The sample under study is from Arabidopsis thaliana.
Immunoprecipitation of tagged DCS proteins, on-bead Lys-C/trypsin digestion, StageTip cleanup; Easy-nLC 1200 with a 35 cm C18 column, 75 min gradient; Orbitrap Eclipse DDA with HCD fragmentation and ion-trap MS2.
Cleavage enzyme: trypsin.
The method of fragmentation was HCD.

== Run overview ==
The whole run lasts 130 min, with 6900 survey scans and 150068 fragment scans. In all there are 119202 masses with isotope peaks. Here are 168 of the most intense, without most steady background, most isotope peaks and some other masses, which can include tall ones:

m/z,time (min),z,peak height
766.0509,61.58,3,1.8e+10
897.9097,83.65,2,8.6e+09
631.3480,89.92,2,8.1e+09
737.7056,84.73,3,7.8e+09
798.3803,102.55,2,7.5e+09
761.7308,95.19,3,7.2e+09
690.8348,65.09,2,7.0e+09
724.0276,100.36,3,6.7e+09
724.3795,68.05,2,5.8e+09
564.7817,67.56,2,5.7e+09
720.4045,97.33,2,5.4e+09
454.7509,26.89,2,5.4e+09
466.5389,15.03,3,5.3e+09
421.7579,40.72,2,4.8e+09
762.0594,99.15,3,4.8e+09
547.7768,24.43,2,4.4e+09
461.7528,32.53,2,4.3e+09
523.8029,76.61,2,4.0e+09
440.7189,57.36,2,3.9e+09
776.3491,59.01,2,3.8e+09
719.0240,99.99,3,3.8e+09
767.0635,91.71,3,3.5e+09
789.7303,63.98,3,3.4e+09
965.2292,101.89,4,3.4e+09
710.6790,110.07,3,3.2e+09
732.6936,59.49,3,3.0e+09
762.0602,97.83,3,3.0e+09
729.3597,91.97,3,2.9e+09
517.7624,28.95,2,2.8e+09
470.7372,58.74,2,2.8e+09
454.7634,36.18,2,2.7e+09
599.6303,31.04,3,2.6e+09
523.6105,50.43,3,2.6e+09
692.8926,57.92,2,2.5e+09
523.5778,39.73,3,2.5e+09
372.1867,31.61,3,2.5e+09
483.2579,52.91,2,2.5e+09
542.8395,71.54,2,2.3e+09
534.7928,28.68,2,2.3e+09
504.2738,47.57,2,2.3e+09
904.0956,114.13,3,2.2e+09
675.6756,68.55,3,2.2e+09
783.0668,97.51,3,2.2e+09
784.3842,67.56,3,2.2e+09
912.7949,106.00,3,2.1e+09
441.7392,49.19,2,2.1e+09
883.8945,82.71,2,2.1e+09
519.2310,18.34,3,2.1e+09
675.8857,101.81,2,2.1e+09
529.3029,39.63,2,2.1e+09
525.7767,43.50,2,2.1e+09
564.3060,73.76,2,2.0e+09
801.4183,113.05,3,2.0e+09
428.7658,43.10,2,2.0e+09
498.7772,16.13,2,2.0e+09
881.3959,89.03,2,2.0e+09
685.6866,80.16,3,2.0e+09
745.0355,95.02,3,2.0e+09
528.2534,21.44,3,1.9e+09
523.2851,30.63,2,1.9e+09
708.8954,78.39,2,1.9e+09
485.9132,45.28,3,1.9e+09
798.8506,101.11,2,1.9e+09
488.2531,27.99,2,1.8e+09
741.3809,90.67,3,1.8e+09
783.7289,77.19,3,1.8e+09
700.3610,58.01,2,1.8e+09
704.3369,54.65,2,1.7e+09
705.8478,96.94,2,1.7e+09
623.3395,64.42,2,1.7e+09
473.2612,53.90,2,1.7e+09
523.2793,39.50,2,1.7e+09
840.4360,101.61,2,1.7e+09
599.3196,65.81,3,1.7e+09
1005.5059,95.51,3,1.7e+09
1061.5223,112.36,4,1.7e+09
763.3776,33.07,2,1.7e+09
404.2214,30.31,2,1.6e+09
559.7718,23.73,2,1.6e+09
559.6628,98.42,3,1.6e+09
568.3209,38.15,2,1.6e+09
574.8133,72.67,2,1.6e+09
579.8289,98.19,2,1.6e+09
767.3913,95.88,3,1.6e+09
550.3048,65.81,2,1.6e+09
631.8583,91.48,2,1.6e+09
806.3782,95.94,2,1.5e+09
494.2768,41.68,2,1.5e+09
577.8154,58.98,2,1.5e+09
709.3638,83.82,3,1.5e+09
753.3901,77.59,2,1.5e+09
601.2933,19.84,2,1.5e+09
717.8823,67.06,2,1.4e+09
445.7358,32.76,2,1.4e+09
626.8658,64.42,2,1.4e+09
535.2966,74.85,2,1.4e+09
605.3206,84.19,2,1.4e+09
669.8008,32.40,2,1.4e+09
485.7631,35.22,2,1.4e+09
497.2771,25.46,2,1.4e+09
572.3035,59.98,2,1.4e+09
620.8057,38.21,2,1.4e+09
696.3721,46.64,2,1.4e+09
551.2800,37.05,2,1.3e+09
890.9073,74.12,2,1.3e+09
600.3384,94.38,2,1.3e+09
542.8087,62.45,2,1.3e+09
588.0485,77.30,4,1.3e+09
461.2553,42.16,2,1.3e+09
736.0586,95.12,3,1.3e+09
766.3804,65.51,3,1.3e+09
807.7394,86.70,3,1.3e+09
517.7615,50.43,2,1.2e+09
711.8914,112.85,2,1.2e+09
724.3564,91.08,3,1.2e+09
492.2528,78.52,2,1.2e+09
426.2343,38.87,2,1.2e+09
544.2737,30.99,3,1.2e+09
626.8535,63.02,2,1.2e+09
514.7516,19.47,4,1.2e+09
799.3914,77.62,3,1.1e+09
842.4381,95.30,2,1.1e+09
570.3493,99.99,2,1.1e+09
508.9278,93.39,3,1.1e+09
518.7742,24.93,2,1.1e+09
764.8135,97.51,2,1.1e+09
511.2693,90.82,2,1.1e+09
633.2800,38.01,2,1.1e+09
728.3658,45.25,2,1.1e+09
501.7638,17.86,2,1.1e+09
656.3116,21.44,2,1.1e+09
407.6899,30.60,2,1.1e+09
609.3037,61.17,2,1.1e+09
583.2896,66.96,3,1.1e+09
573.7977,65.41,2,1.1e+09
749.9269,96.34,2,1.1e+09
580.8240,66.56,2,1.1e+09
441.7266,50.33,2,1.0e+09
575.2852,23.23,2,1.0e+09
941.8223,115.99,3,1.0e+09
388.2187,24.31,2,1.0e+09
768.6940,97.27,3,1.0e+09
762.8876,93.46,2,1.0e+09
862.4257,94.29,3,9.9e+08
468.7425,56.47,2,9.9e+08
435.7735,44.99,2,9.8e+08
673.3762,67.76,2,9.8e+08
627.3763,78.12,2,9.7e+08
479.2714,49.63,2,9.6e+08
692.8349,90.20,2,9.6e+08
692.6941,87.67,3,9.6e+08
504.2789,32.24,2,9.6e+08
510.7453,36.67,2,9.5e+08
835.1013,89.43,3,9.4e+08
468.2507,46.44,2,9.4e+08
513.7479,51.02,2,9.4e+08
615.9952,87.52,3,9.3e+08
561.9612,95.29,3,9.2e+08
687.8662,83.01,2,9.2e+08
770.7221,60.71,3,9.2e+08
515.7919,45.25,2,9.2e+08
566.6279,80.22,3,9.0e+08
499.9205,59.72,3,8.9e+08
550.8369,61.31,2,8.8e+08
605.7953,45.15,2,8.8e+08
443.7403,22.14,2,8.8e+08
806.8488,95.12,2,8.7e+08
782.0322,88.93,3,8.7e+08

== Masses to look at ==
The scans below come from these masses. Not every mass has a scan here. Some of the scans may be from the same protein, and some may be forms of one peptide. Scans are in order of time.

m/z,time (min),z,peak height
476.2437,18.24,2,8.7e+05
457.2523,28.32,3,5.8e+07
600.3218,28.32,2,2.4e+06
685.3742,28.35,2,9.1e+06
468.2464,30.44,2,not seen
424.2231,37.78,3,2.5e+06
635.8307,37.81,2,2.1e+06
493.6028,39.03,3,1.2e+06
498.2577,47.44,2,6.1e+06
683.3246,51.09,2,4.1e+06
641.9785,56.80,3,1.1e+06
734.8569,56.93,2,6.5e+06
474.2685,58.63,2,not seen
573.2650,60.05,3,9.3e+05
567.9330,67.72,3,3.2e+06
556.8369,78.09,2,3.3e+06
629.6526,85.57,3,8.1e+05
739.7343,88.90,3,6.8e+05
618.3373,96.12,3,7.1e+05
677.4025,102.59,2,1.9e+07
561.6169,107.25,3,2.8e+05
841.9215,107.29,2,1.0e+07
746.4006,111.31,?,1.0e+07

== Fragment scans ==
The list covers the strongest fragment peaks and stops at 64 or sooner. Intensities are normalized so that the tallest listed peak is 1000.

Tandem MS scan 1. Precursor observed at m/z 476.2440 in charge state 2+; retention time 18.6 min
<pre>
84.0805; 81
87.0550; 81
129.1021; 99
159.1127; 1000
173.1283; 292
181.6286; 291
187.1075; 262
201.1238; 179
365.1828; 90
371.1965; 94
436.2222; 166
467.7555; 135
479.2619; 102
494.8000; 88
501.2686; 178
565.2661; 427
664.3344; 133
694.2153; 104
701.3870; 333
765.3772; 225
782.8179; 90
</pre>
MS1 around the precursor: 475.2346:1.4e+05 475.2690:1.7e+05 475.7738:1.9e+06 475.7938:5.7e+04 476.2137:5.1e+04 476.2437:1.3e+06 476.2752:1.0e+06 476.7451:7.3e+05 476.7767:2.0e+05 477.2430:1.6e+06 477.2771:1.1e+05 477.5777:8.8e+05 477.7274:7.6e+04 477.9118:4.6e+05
Possible sequences:
1. SVTVEAM(ox)AK [0.99]
What each peak is:
  365.18 y3
  436.22 y4
  565.27 y5
  664.33 y6
  765.38 y7
  187.11 b2
  129.10 y1-H2O
  201.12 y2-NH3
  501.27 y5-CH4SO
  701.39 y7-CH4SO
  159.11 a2
  84.08 immonium K-NH3

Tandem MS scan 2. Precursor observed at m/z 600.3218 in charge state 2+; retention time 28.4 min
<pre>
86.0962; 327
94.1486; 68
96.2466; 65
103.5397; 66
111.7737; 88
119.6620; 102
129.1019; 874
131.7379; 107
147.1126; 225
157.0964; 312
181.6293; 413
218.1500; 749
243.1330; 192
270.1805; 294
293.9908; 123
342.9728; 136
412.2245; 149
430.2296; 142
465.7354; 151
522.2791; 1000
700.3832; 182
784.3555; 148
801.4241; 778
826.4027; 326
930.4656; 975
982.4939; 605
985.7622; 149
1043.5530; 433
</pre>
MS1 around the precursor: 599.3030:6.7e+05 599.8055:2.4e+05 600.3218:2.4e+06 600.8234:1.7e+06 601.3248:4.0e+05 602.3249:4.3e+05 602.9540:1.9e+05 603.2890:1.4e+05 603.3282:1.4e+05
Possible sequences:
1. GVLETNRPDAK [0.99]
What each peak is:
  147.11 y1
  218.15 y2
  430.23 y4
  700.38 y6
  801.42 y7
  930.47 y8
  465.74 y8 2+
  1043.55 y9
  522.28 y9 2+
  157.10 b2
  270.18 b3
  982.49 b9
  412.22 y4-H2O
  129.10 a2
  243.13 internal LE
  86.10 immonium L/I

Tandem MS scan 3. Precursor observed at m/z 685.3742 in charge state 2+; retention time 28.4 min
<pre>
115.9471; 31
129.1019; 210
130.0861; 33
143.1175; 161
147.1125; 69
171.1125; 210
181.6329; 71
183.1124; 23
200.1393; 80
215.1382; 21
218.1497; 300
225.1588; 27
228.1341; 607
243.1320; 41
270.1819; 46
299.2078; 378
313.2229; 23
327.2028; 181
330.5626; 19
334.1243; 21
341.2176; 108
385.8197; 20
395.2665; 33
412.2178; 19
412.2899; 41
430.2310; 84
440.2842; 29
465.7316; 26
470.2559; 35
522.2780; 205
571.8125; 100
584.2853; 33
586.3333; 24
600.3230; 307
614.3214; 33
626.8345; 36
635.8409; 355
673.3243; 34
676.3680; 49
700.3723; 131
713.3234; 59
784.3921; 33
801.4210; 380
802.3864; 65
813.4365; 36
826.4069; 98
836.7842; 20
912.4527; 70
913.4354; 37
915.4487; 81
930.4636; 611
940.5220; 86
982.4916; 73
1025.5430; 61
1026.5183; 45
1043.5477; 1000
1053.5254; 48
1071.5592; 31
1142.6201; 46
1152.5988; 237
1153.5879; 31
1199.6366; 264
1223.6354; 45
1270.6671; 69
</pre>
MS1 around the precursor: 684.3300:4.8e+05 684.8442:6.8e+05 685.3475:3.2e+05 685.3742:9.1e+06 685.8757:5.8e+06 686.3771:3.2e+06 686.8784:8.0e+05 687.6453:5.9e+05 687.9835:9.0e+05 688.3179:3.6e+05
Relative to scan 2, this peptide measures about 170.10 Da heavier. Shared peaks include scan 2's y2, y4, y6, y7, y8, y8 2+, y9 and y9 2+. Moved by the same mass: scan 2's b2 to 327.20 (b4 here), b3 to 440.28 (b5 here), b9 to 1152.60 (b11 here).
Possible sequences:
1. VAGVLETNRPDAK [0.99]
What each peak is:
  147.11 y1
  218.15 y2
  430.23 y4
  586.33 y5
  700.37 y6
  801.42 y7
  930.46 y8
  465.73 y8 2+
  1043.55 y9
  522.28 y9 2+
  1142.62 y10
  571.81 y10 2+
  1199.64 y11
  600.32 y11 2+
  1270.67 y12
  635.84 y12 2+
  171.11 b2
  228.13 b3
  327.20 b4
  440.28 b5
  940.52 b9
  1152.60 b11
  1223.64 b12
  129.10 y1-H2O
  130.09 y1-NH3
  412.22 y4-H2O
  784.39 y7-NH3
  912.45 y8-H2O
  913.44 y8-NH3
  1025.54 y9-H2O
  1026.52 y9-NH3
  626.83 y12-H2O 2+
  143.12 a2
  200.14 a3
  299.21 a4
  412.29 a5
  676.37 prec-H2O 2+
  215.14 internal LE-CO
  243.13 internal LE
  270.18 internal GVL
  341.22 internal AGVL

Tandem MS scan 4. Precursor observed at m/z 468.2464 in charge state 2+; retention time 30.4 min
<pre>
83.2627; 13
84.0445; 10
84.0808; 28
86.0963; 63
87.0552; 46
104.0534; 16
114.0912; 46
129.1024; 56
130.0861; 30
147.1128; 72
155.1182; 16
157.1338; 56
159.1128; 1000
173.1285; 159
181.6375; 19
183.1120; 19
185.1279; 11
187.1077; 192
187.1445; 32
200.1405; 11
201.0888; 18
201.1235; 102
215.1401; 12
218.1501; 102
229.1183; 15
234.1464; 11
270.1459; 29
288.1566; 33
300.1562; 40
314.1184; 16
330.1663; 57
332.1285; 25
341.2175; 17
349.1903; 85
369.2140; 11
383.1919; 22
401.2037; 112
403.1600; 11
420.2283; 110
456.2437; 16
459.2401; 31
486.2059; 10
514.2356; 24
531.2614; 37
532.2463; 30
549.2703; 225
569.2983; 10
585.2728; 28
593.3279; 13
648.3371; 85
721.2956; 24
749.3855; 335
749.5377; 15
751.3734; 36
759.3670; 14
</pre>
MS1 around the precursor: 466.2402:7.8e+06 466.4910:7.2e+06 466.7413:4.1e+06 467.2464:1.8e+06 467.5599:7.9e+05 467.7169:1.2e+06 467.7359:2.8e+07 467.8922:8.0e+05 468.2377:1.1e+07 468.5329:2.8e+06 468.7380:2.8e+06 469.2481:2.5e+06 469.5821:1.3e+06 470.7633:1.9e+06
Against scan 1, the neutral mass is about 16.00 Da lighter. The peaks in common include that scan's b2. Shifted by that mass: scan 1's y3 to 349.19, y4 to 420.23, y5 to 549.27, y6 to 648.34, y7 to 749.39.
Possible sequences:
1. SVTVEAMAK [0.99]
What each peak is:
  147.11 y1
  218.15 y2
  349.19 y3
  420.23 y4
  549.27 y5
  648.34 y6
  749.39 y7
  187.11 b2
  288.16 b3
  129.10 y1-H2O
  130.09 y1-NH3
  200.14 y2-H2O
  201.12 y2-NH3
  531.26 y5-H2O
  532.25 y5-NH3
  270.15 b3-H2O
  369.21 b4-H2O
  569.30 b6-H2O
  159.11 a2
  459.24 prec-H2O 2+
  201.09 internal EA
  229.12 internal VE
  300.16 internal VEA
  314.12 internal EAM-H2O
  330.17 internal TVE
  332.13 internal EAM
  401.20 internal TVEA
  84.04 immonium E-H2O
  84.08 immonium K-NH3
  104.05 immonium M

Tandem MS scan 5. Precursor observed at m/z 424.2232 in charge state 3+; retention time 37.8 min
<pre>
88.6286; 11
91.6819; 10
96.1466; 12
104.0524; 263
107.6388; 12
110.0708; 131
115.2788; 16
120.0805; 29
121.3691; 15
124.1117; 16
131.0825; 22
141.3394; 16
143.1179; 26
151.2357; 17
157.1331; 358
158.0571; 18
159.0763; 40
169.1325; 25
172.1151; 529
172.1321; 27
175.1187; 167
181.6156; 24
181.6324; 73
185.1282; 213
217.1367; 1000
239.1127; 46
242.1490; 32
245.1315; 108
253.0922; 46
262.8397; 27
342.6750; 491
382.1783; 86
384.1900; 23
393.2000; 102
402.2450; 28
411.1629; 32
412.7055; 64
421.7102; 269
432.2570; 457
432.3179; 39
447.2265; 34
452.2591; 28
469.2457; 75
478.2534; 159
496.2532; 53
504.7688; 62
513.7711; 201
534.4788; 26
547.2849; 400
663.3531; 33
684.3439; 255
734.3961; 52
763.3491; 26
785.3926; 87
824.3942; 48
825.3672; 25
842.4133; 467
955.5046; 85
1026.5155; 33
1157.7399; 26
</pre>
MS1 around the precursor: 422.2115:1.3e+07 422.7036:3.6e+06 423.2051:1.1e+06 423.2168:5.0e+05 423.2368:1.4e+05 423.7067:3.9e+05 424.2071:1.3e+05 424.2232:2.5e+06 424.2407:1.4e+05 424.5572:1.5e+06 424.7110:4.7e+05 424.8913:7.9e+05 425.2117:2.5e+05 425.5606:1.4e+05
Possible sequences:
1. MIALGTHDGTVR [0.99]
What each peak is:
  175.12 y1
  432.26 y4
  547.28 y5
  684.34 y6
  342.68 y6 2+
  785.39 y7
  393.20 y7 2+
  842.41 y8
  421.71 y8 2+
  955.50 y9
  478.25 y9 2+
  513.77 y10 2+
  245.13 b2
  384.19 y7-H2O 2+
  412.71 y8-H2O 2+
  469.25 y9-H2O 2+
  504.77 y10-H2O 2+
  217.14 a2
  131.08 internal GT-CO
  157.13 internal IA-CO
  159.08 internal GT
  185.13 internal IA
  239.11 internal TH
  242.15 internal ALG
  253.09 internal HD
  411.16 internal GTHD
  104.05 immonium M
  110.07 immonium H

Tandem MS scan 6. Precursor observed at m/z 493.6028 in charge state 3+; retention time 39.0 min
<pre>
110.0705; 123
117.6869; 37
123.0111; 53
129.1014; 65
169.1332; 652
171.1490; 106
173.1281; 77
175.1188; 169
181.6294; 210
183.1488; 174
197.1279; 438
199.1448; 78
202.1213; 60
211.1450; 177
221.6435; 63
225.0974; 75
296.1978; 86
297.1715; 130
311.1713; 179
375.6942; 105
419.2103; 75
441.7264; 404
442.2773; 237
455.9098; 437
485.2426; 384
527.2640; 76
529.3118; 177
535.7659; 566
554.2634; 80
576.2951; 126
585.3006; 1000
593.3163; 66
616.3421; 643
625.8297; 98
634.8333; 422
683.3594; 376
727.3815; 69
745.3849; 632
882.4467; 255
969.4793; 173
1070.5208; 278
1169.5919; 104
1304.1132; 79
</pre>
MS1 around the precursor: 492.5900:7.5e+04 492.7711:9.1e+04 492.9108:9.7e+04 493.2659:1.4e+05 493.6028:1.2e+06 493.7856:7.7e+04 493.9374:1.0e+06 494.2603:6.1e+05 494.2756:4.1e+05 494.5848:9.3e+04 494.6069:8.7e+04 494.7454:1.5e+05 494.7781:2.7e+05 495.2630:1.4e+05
Possible sequences:
1. LPVVTSHESSPVAR [0.99]
What each peak is:
  175.12 y1
  442.28 y4
  221.64 y4 2+
  529.31 y5
  616.34 y6
  745.38 y7
  882.45 y8
  441.73 y8 2+
  969.48 y9
  485.24 y9 2+
  1070.52 y10
  535.77 y10 2+
  1169.59 y11
  585.30 y11 2+
  634.83 y12 2+
  683.36 y13 2+
  455.91 y13 3+
  211.15 b2
  727.38 y7-H2O
  576.30 y11-H2O 2+
  625.83 y12-H2O 2+
  183.15 a2
  169.13 internal PV-CO
  171.15 internal VV-CO
  197.13 internal PV
  199.14 internal VV
  225.10 internal SH
  296.20 internal PVV
  110.07 immonium H

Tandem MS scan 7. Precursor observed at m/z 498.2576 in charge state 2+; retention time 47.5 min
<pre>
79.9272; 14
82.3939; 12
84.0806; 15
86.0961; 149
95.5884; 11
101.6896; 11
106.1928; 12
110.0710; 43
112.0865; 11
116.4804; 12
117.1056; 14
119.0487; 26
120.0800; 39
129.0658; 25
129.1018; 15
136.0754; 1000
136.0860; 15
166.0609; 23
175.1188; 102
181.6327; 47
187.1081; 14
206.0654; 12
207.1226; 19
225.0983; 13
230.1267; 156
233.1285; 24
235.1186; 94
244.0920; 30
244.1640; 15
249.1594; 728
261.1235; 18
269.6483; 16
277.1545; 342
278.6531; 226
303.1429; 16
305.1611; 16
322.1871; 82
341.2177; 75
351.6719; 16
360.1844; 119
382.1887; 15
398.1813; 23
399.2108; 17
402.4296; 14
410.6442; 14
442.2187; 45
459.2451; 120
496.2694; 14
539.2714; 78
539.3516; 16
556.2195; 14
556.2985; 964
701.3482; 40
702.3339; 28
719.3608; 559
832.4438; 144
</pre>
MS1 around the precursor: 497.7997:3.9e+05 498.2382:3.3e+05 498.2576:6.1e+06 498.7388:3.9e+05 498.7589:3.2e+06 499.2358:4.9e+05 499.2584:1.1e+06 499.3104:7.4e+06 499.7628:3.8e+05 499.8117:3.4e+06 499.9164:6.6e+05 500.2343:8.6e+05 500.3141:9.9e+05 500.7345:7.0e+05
Possible sequences:
1. YLYPHFR [0.99]
What each peak is:
  175.12 y1
  322.19 y2
  459.25 y3
  556.30 y4
  278.65 y4 2+
  719.36 y5
  360.18 y5 2+
  832.44 y6
  277.15 b2
  305.16 y2-NH3
  442.22 y3-NH3
  539.27 y4-NH3
  702.33 y5-NH3
  351.67 y5-NH3 2+
  249.16 a2
  207.12 internal PH-CO
  233.13 internal YP-CO
  235.12 internal PH
  261.12 internal YP
  382.19 internal PHF
  398.18 internal YPH
  86.10 immonium L/I
  110.07 immonium H
  112.09 immonium R-NH3
  120.08 immonium F
  136.08 immonium Y

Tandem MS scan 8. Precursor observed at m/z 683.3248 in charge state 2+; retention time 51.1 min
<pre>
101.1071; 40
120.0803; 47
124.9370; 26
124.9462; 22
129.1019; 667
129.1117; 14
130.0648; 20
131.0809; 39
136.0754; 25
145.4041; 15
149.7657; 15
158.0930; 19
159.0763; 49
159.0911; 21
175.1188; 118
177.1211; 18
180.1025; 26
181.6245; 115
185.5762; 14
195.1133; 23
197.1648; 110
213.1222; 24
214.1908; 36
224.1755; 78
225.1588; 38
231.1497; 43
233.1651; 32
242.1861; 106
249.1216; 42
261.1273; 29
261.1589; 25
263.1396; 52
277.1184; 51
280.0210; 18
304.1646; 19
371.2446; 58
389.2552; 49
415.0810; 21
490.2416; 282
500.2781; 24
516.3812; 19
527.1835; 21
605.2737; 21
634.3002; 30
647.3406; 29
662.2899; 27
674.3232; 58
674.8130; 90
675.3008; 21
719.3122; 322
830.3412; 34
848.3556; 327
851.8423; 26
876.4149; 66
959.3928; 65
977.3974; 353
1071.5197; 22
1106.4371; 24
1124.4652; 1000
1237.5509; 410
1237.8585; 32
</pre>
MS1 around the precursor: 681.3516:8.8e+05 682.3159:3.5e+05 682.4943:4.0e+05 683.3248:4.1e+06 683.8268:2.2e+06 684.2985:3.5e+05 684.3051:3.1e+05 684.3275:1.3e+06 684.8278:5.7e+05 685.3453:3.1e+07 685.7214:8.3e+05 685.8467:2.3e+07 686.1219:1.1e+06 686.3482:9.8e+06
Possible sequences:
1. KLFEEGGDWER [0.99]
What each peak is:
  175.12 y1
  304.16 y2
  490.24 y3
  605.27 y4
  662.29 y5
  719.31 y6
  848.36 y7
  977.40 y8
  1124.47 y9
  1237.55 y10
  242.19 b2
  389.26 b3
  647.34 b5
  876.41 b8
  158.09 y1-NH3
  830.34 y7-H2O
  959.39 y8-H2O
  224.18 b2-H2O
  225.16 b2-NH3
  371.24 b3-H2O
  101.11 a1
  214.19 a2
  674.32 prec-H2O 2+
  674.81 prec-NH3 2+
  233.17 internal LF-CO
  249.12 internal FE-CO
  261.16 internal LF
  277.12 internal FE
  120.08 immonium F
  159.09 immonium W

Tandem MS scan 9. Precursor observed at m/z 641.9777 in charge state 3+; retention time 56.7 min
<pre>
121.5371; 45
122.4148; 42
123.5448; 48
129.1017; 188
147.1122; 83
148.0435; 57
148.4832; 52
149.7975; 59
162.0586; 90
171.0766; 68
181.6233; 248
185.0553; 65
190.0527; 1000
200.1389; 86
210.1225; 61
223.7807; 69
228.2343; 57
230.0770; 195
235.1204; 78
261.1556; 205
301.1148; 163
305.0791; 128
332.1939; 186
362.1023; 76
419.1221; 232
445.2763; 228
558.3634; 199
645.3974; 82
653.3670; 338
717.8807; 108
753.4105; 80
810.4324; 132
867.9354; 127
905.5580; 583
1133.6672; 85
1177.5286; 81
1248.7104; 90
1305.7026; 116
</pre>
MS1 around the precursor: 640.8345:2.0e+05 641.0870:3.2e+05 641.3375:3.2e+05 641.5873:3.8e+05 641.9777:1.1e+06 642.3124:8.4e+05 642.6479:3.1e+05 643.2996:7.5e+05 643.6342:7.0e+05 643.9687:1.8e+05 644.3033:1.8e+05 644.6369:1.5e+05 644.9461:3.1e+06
Possible sequences:
1. (ac)-M(ox)DGGAEGSQQPHLILANK [0.99]
What each peak is:
  147.11 y1
  261.16 y2
  332.19 y3
  445.28 y4
  558.36 y5
  905.56 y8
  1248.71 y11
  1305.70 y12
  653.37 y12 2+
  717.88 y13 2+
  753.41 y14 2+
  810.43 y16 2+
  867.94 y17 2+
  190.05 b1
  305.08 b2
  362.10 b3
  419.12 b4
  129.10 y1-H2O
  162.06 a1
  230.08 internal DGG
  235.12 internal PH
  301.11 internal DGGA

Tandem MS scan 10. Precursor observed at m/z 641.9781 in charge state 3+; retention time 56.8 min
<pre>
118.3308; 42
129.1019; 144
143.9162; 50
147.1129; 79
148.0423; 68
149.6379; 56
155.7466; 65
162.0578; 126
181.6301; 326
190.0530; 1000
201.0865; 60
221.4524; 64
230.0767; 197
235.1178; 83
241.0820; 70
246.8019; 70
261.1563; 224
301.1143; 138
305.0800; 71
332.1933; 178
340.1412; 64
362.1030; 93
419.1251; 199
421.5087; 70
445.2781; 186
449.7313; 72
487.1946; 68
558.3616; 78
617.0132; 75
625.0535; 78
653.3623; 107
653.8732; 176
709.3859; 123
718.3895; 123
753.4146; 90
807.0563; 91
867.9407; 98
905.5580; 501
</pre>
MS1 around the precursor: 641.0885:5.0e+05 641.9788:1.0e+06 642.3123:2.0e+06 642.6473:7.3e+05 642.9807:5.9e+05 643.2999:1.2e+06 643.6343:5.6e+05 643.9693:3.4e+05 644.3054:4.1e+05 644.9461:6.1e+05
Same precursor as scan 9 and at about the same time. The peaks in common include that scan's y2, y3, y4, y5, y8, y12 2+, y14 2+ and y17 2+.
Possible sequences:
1. (ac)-M(ox)DGGAEGSQQPHLILANK [0.99]
What each peak is:
  147.11 y1
  261.16 y2
  332.19 y3
  445.28 y4
  558.36 y5
  905.56 y8
  653.36 y12 2+
  753.41 y14 2+
  867.94 y17 2+
  190.05 b1
  305.08 b2
  362.10 b3
  419.13 b4
  129.10 y1-H2O
  241.08 b2-CH4SO
  162.06 a1
  201.09 internal AE
  230.08 internal DGG
  235.12 internal PH
  301.11 internal DGGA

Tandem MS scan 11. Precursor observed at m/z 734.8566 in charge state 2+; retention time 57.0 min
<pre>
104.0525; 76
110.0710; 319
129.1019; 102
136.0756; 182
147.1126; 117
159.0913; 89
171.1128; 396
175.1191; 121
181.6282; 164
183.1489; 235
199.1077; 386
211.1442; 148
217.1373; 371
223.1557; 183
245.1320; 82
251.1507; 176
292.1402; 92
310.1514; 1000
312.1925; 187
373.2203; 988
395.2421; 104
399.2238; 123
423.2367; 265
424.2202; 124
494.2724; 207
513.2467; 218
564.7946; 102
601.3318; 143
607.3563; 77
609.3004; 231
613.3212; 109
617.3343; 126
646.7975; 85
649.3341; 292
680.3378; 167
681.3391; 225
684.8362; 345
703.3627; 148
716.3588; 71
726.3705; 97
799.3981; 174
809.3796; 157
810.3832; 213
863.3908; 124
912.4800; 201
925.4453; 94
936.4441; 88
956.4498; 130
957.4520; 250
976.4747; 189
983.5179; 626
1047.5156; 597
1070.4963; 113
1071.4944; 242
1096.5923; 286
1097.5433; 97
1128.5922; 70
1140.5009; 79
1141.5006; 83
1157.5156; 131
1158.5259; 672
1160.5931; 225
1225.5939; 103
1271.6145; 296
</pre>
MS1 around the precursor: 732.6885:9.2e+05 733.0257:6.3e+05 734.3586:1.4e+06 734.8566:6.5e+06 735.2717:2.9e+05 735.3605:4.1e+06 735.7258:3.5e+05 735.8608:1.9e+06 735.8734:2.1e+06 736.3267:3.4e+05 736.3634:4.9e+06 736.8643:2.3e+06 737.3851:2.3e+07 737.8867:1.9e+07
Possible sequences:
1. TPLSNFEAGQNYK [0.99]
What each peak is:
  147.11 y1
  424.22 y3
  609.30 y5
  680.34 y6
  809.38 y7
  956.45 y8
  1070.50 y9
  1157.52 y10
  199.11 b2
  312.19 b3
  399.22 b4
  129.10 y1-H2O
  1140.50 y10-NH3
  171.11 a2
  136.08 immonium Y
  1141.50 y10-NH3 13C

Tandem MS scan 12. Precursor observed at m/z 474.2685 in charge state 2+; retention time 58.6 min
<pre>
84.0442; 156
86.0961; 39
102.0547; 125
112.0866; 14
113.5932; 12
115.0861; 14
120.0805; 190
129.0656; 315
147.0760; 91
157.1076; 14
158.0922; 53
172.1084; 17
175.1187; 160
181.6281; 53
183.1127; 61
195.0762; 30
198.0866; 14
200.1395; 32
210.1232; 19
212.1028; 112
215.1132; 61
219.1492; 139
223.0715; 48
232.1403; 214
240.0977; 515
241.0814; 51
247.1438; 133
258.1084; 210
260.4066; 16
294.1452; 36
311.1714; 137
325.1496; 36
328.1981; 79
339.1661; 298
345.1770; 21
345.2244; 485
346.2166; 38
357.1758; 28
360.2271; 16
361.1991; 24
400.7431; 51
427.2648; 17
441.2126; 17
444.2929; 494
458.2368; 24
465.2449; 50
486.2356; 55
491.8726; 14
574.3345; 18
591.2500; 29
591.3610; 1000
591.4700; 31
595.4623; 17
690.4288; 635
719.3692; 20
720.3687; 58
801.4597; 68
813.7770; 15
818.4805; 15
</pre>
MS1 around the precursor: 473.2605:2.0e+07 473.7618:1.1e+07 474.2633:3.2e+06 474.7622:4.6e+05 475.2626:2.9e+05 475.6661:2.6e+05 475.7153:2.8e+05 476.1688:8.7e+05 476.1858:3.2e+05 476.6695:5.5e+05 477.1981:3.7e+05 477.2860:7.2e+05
Possible sequences:
1. EQVFVLGR [0.99]
What each peak is:
  175.12 y1
  232.14 y2
  345.22 y3
  444.29 y4
  591.36 y5
  690.43 y6
  818.48 y7
  258.11 b2
  357.18 b3
  157.11 y1-H2O
  158.09 y1-NH3
  215.11 y2-NH3
  328.20 y3-NH3
  427.26 y4-NH3
  574.33 y5-NH3
  801.46 y7-NH3
  240.10 b2-H2O
  241.08 b2-NH3
  339.17 b3-H2O
  486.24 b4-H2O
  102.05 a1
  219.15 internal VF-CO
  247.14 internal VF
  360.23 internal FVL
  84.04 immonium E-H2O
  86.10 immonium L/I
  112.09 immonium R-NH3
  120.08 immonium F

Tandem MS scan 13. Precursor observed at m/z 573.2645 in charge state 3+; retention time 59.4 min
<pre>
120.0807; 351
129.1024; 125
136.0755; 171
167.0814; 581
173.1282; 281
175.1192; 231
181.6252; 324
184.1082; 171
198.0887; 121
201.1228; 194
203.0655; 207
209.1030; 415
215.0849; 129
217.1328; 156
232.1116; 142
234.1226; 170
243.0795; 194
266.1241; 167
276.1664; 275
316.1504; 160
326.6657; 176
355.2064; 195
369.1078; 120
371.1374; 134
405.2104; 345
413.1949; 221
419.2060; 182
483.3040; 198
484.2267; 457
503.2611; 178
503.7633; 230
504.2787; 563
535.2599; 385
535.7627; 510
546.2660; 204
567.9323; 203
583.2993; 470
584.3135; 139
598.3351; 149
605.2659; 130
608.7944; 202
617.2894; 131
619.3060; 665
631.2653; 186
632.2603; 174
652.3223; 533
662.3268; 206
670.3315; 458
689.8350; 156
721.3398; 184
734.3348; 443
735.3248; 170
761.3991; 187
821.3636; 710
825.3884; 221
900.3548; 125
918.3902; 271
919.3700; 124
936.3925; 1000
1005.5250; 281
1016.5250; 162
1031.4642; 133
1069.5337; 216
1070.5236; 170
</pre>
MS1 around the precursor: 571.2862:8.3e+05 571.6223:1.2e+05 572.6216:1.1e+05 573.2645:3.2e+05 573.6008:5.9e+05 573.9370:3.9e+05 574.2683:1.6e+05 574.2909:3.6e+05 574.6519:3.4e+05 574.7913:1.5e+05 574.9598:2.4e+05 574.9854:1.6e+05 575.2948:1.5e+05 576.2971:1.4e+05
Possible sequences:
1. QMQNFPFYDKPM(ox)R [0.99]
What each peak is:
  175.12 y1
  419.21 y3
  662.33 y5
  825.39 y6
  413.19 y6 2+
  535.26 y8 2+
  608.79 y9 2+
  355.21 y3-CH4SO
  483.30 y4-CH4SO
  503.26 y8-CH4SO 2+
  721.34 y11-NH3 2+
  243.08 b2-NH3
  371.14 b3-NH3
  631.27 b5-H2O
  232.11 a2
  120.08 immonium F
  136.08 immonium Y
  535.76 y8 2+ 13C

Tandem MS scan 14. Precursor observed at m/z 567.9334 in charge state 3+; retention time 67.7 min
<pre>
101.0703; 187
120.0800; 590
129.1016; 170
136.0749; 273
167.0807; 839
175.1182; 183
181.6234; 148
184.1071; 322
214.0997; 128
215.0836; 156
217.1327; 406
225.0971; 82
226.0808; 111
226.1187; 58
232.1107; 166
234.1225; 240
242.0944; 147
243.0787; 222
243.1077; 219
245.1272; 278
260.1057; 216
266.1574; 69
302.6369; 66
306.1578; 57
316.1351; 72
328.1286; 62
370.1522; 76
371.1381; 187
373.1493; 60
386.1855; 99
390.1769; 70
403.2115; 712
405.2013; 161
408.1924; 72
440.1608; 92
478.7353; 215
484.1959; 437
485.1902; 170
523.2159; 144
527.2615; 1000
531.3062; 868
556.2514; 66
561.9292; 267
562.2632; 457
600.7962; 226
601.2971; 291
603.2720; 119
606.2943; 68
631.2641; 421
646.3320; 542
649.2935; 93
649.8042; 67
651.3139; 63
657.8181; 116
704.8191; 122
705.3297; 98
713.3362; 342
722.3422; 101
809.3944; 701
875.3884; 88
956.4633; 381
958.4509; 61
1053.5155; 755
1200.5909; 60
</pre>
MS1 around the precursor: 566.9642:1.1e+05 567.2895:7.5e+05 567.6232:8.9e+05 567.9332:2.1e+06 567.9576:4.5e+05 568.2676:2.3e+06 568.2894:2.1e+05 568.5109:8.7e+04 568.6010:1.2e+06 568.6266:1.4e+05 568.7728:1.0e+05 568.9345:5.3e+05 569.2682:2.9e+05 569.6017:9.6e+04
Relative to scan 13, the neutral mass is about 15.99 Da lighter. The peaks in common include that scan's y1. Moved by the same mass, divided by the ion's charge: scan 13's y3 to 403.21, y5 to 646.33, y6 to 809.39, y6 2+ to 405.20, y8 2+ to 527.26.
Possible sequences:
1. QMQNFPFYDKPMR [0.99]
What each peak is:
  175.12 y1
  306.16 y2
  403.21 y3
  531.31 y4
  266.16 y4 2+
  646.33 y5
  809.39 y6
  405.20 y6 2+
  956.46 y7
  478.74 y7 2+
  1053.52 y8
  527.26 y8 2+
  1200.59 y9
  600.80 y9 2+
  657.82 y10 2+
  260.11 b2
  386.19 y3-NH3
  713.34 y11-NH3 2+
  242.09 b2-H2O
  243.08 b2-NH3
  370.15 b3-H2O
  371.14 b3-NH3
  484.20 b4-H2O
  631.26 b5-H2O
  875.39 b7-H2O
  101.07 a1
  232.11 a2
  561.93 prec-H2O 3+
  217.13 internal FP-CO
  243.11 internal QN
  245.13 internal FP
  390.18 internal QNF
  408.19 internal PFY
  523.22 internal PFYD
  651.31 internal PFYDK
  120.08 immonium F
  136.07 immonium Y
  562.26 prec-H2O 3+ 13C
  601.30 y9 2+ 13C

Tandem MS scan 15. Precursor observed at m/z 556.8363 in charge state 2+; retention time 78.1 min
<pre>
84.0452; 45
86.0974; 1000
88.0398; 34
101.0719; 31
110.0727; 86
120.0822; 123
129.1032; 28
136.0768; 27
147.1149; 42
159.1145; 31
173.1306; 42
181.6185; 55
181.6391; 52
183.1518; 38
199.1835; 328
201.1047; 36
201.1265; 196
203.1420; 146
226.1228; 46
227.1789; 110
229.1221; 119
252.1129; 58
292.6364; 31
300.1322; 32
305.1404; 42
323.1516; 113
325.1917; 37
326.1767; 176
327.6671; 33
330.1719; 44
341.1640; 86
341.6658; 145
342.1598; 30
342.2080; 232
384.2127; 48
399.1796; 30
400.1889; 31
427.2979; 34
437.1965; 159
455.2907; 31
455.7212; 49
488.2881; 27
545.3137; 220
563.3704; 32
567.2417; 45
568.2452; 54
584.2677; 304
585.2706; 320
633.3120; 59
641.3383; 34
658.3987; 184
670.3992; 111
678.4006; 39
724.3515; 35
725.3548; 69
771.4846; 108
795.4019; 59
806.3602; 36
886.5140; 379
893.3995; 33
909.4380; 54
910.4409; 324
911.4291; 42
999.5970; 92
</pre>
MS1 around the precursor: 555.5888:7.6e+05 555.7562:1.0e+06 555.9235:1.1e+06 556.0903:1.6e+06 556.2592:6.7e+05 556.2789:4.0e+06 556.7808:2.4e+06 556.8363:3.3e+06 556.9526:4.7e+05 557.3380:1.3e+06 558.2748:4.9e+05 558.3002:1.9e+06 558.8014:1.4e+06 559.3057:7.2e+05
Possible sequences:
1. ILDLLGNQVK [0.99]
What each peak is:
  147.11 y1
  488.29 y4
  545.31 y5
  658.40 y6
  771.48 y7
  886.51 y8
  999.60 y9
  227.18 b2
  342.21 b3
  455.29 b4
  129.10 y1-H2O
  199.18 a2
  427.30 a4
  201.13 internal LD-CO
  229.12 internal LD
  300.13 internal GNQ
  84.05 immonium Q-NH3
  86.10 immonium L/I
  88.04 immonium D
  101.07 immonium Q

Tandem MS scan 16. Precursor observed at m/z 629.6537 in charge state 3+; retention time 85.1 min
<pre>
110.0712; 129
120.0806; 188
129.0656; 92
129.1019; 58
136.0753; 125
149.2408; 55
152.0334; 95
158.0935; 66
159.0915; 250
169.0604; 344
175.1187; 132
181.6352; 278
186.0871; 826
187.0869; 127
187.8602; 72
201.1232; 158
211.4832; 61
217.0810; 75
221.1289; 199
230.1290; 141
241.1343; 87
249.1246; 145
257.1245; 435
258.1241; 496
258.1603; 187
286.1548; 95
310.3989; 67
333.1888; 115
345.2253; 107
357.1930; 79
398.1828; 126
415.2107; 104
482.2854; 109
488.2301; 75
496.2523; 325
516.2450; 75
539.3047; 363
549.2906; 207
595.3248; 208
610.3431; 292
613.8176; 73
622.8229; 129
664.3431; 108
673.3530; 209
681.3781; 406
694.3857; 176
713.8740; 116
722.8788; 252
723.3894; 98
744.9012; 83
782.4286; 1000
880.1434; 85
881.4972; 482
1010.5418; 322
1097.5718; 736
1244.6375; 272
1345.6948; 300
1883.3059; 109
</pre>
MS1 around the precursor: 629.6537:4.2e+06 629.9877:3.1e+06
Possible sequences:
1. GQAWVTFSEVTAAGHAVR [0.99]
What each peak is:
  175.12 y1
  345.23 y3
  482.29 y4
  539.30 y5
  610.34 y6
  681.38 y7
  782.43 y8
  881.50 y9
  1010.54 y10
  1097.57 y11
  549.29 y11 2+
  1244.64 y12
  622.82 y12 2+
  1345.69 y13
  673.35 y13 2+
  722.88 y14 2+
  186.09 b2
  257.12 b3
  613.82 y12-H2O 2+
  713.87 y14-H2O 2+
  169.06 b2-NH3
  158.09 a2
  129.07 internal AG
  201.12 internal VT
  217.08 internal SE
  221.13 internal TF-CO
  230.13 internal AW-CO
  249.12 internal TF
  258.12 internal AW
  258.16 internal WV-CO
  286.15 internal WV
  357.19 internal AWV
  110.07 immonium H
  120.08 immonium F
  159.09 immonium W

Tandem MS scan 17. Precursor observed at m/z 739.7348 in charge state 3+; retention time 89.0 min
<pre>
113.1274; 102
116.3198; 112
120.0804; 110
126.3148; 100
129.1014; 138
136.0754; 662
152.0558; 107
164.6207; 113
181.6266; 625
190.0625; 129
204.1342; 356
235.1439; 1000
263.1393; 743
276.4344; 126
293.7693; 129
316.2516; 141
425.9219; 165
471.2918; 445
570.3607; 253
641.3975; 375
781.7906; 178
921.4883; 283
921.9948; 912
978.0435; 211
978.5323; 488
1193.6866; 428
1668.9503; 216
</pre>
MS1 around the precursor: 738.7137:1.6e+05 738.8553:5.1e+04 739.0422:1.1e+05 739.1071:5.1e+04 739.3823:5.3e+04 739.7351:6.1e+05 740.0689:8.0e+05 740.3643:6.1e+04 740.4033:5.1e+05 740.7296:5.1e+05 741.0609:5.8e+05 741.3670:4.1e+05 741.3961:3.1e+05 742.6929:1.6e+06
Possible sequences:
1. VYIGSFNDKPINEVAVGPIGK [0.90]
What each peak is:
  204.13 y2
  471.29 y5
  570.36 y6
  641.40 y7
  1193.69 y12
  921.49 y18 2+
  263.14 b2
  129.10 y1-H2O
  235.14 a2
  120.08 immonium F
  136.08 immonium Y

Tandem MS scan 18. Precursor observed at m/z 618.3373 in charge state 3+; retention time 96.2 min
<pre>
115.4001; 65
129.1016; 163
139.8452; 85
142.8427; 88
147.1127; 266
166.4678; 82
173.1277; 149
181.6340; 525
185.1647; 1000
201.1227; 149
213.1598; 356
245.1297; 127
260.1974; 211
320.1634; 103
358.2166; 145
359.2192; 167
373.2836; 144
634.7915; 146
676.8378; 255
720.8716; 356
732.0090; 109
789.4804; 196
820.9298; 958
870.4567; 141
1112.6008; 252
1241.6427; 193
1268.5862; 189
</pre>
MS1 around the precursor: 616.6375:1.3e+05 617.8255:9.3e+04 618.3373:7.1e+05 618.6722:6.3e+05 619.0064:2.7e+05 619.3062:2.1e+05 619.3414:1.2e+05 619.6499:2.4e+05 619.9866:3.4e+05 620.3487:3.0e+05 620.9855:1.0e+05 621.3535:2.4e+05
Possible sequences:
1. LVSLAQEGHEITSDLLK [0.99]
What each peak is:
  147.11 y1
  260.20 y2
  373.28 y3
  789.48 y7
  1112.60 y10
  1241.64 y11
  720.87 y13 2+
  820.93 y15 2+
  870.46 y16 2+
  213.16 b2
  129.10 y1-H2O
  676.84 y12-NH3 2+
  185.16 a2
  173.13 internal SL-CO
  201.12 internal SL

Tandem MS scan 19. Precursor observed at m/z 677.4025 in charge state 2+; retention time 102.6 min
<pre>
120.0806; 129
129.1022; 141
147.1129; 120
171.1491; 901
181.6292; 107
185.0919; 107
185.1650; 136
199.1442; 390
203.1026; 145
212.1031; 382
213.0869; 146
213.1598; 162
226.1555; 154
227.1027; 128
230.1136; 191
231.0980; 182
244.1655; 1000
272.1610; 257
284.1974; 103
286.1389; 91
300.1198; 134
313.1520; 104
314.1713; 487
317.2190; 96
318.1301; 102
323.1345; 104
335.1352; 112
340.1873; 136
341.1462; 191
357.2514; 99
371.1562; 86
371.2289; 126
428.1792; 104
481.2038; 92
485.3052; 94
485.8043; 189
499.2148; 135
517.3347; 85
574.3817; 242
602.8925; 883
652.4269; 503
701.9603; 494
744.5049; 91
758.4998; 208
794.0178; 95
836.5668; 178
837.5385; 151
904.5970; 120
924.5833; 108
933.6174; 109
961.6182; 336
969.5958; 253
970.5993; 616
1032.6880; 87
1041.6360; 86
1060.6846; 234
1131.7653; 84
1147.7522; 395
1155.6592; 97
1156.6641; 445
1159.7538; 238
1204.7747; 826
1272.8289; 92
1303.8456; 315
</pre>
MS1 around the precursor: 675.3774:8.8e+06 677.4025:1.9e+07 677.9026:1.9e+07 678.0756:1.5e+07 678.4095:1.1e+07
Possible sequences:
1. VVDAPEILTVLGK [0.99]
What each peak is:
  147.11 y1
  317.22 y3
  517.33 y5
  969.60 y9
  485.31 y9 2+
  1155.66 y11
  199.14 b2
  314.17 b3
  129.10 y1-H2O
  171.15 a2
Probably co-isolated: GATESAIVVGPTLLRPILPK, charge 3, m/z 678.08; its peaks: b3 230.11, y2 244.17, y3 357.25, y7 836.57, y10 1147.75, y11 1204.77, y12 1303.85

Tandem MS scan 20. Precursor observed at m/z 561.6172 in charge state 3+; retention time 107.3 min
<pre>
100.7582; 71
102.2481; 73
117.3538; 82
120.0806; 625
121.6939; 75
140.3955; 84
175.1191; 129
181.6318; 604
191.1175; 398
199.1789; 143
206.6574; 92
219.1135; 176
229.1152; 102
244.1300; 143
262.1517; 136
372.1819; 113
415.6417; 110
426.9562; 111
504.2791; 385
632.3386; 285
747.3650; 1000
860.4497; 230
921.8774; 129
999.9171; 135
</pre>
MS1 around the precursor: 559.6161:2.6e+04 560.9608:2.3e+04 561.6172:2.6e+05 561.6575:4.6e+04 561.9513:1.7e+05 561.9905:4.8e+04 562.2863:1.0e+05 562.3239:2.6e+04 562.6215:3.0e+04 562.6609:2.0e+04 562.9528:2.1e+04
Possible sequences:
1. AFGVSVDFIDQELSR [0.99]
What each peak is:
  175.12 y1
  262.15 y2
  504.28 y4
  632.34 y5
  747.37 y6
  860.45 y7
  219.11 b2
  244.13 y4-NH3 2+
  191.12 a2
  120.08 immonium F

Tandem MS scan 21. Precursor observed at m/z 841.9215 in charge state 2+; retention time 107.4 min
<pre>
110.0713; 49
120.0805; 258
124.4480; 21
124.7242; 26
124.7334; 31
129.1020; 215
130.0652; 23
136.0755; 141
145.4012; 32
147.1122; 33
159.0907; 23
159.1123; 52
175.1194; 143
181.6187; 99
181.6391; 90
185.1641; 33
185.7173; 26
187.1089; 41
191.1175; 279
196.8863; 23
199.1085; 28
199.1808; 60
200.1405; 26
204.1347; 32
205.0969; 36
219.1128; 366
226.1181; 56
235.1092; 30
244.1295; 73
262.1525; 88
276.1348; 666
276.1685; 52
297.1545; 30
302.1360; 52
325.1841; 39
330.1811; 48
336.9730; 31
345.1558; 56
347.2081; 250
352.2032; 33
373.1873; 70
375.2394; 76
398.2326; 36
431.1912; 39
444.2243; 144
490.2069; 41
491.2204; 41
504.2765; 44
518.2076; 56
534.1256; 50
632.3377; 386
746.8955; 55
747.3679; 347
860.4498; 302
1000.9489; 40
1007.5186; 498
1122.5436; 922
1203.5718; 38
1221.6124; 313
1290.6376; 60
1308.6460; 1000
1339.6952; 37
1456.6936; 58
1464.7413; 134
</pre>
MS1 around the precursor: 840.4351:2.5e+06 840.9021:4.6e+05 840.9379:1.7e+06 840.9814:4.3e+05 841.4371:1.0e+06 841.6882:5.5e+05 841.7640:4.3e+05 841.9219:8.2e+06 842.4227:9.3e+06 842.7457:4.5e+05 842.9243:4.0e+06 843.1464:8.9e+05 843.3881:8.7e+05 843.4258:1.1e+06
Same neutral mass as scan 20, in a different charge state and at about the same time. Recurring here: scan 20's b2, y1, y2, y4, y5, y6 and y7.
Possible sequences:
1. AFGVSVDFIDQELSR [0.99]
What each peak is:
  175.12 y1
  262.15 y2
  375.24 y3
  504.28 y4
  632.34 y5
  747.37 y6
  860.45 y7
  1007.52 y8
  1122.54 y9
  1221.61 y10
  1308.65 y11
  1464.74 y13
  219.11 b2
  276.13 b3
  1290.64 y11-H2O
  444.22 b5-H2O
  191.12 a2
  159.11 internal VS-CO
  187.11 internal VS
  205.10 internal FG
  226.12 internal GVS-H2O
  244.13 internal GVS
  302.14 internal SVD
  120.08 immonium F

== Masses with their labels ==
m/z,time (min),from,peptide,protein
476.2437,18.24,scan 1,SVTVEAM(ox)AK,RPN7
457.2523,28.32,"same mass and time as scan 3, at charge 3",VAGVLETNRPDAK,RPN7
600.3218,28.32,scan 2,GVLETNRPDAK,RPN7
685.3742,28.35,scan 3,VAGVLETNRPDAK,RPN7
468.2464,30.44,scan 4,SVTVEAMAK,RPN7
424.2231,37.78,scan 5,MIALGTHDGTVR,VPS41
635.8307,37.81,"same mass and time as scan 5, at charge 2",MIALGTHDGTVR,VPS41
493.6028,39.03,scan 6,LPVVTSHESSPVAR,a variant or close relative of PP2AB1
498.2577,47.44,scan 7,YLYPHFR,RPN7
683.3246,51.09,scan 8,KLFEEGGDWER,RPN7
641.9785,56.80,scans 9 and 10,(ac)-M(ox)DGGAEGSQQPHLILANK,RPN7
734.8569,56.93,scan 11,TPLSNFEAGQNYK,At4g10320
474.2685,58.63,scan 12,EQVFVLGR,VPS41
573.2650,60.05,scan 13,QMQNFPFYDKPM(ox)R,U2B'' (or a close relative)
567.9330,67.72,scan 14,QMQNFPFYDKPMR,U2B'' (or a close relative)
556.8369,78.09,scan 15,ILDLLGNQVK,VPS41
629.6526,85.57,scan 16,GQAWVTFSEVTAAGHAVR,U2B''
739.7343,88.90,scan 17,VYIGSFNDKPINEVAVGPIGK,EHD2
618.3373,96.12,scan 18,LVSLAQEGHEITSDLLK,EHD2
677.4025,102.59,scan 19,VVDAPEILTVLGK,RPN7
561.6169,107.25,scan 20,AFGVSVDFIDQELSR,RPN7
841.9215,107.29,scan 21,AFGVSVDFIDQELSR,RPN7
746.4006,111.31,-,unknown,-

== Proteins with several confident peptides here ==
- Scans 1, 2, 3, 4, 7, 8, 9, 10, 19, 20 and 21: 8 peptides of 26S proteasome non-ATPase regulatory subunit 6 homolog (RPN7, Q93Y35). These scans cover residues 1-18, 164-174, 238-250, 285-291, 311-334 and 348-360 of its 387 residues.
- Scans 5, 12 and 15: 3 peptides of Vacuolar protein sorting-associated protein 41 homolog (VPS41, P93043). These scans cover residues 71-92 and 712-719 of its 980 residues.
- Scans 13, 14 and 16: 2 peptides of U2 small nuclear ribonucleoprotein B'' (U2B'', O22922). These scans cover residues 53-83 of its 232 residues. 1 of the peptides could also come from a close relative.
- Scans 17 and 18: 2 peptides of EH domain-containing protein 2 (EHD2, B3LF48). These scans cover residues 80-96 and 391-411 of its 546 residues.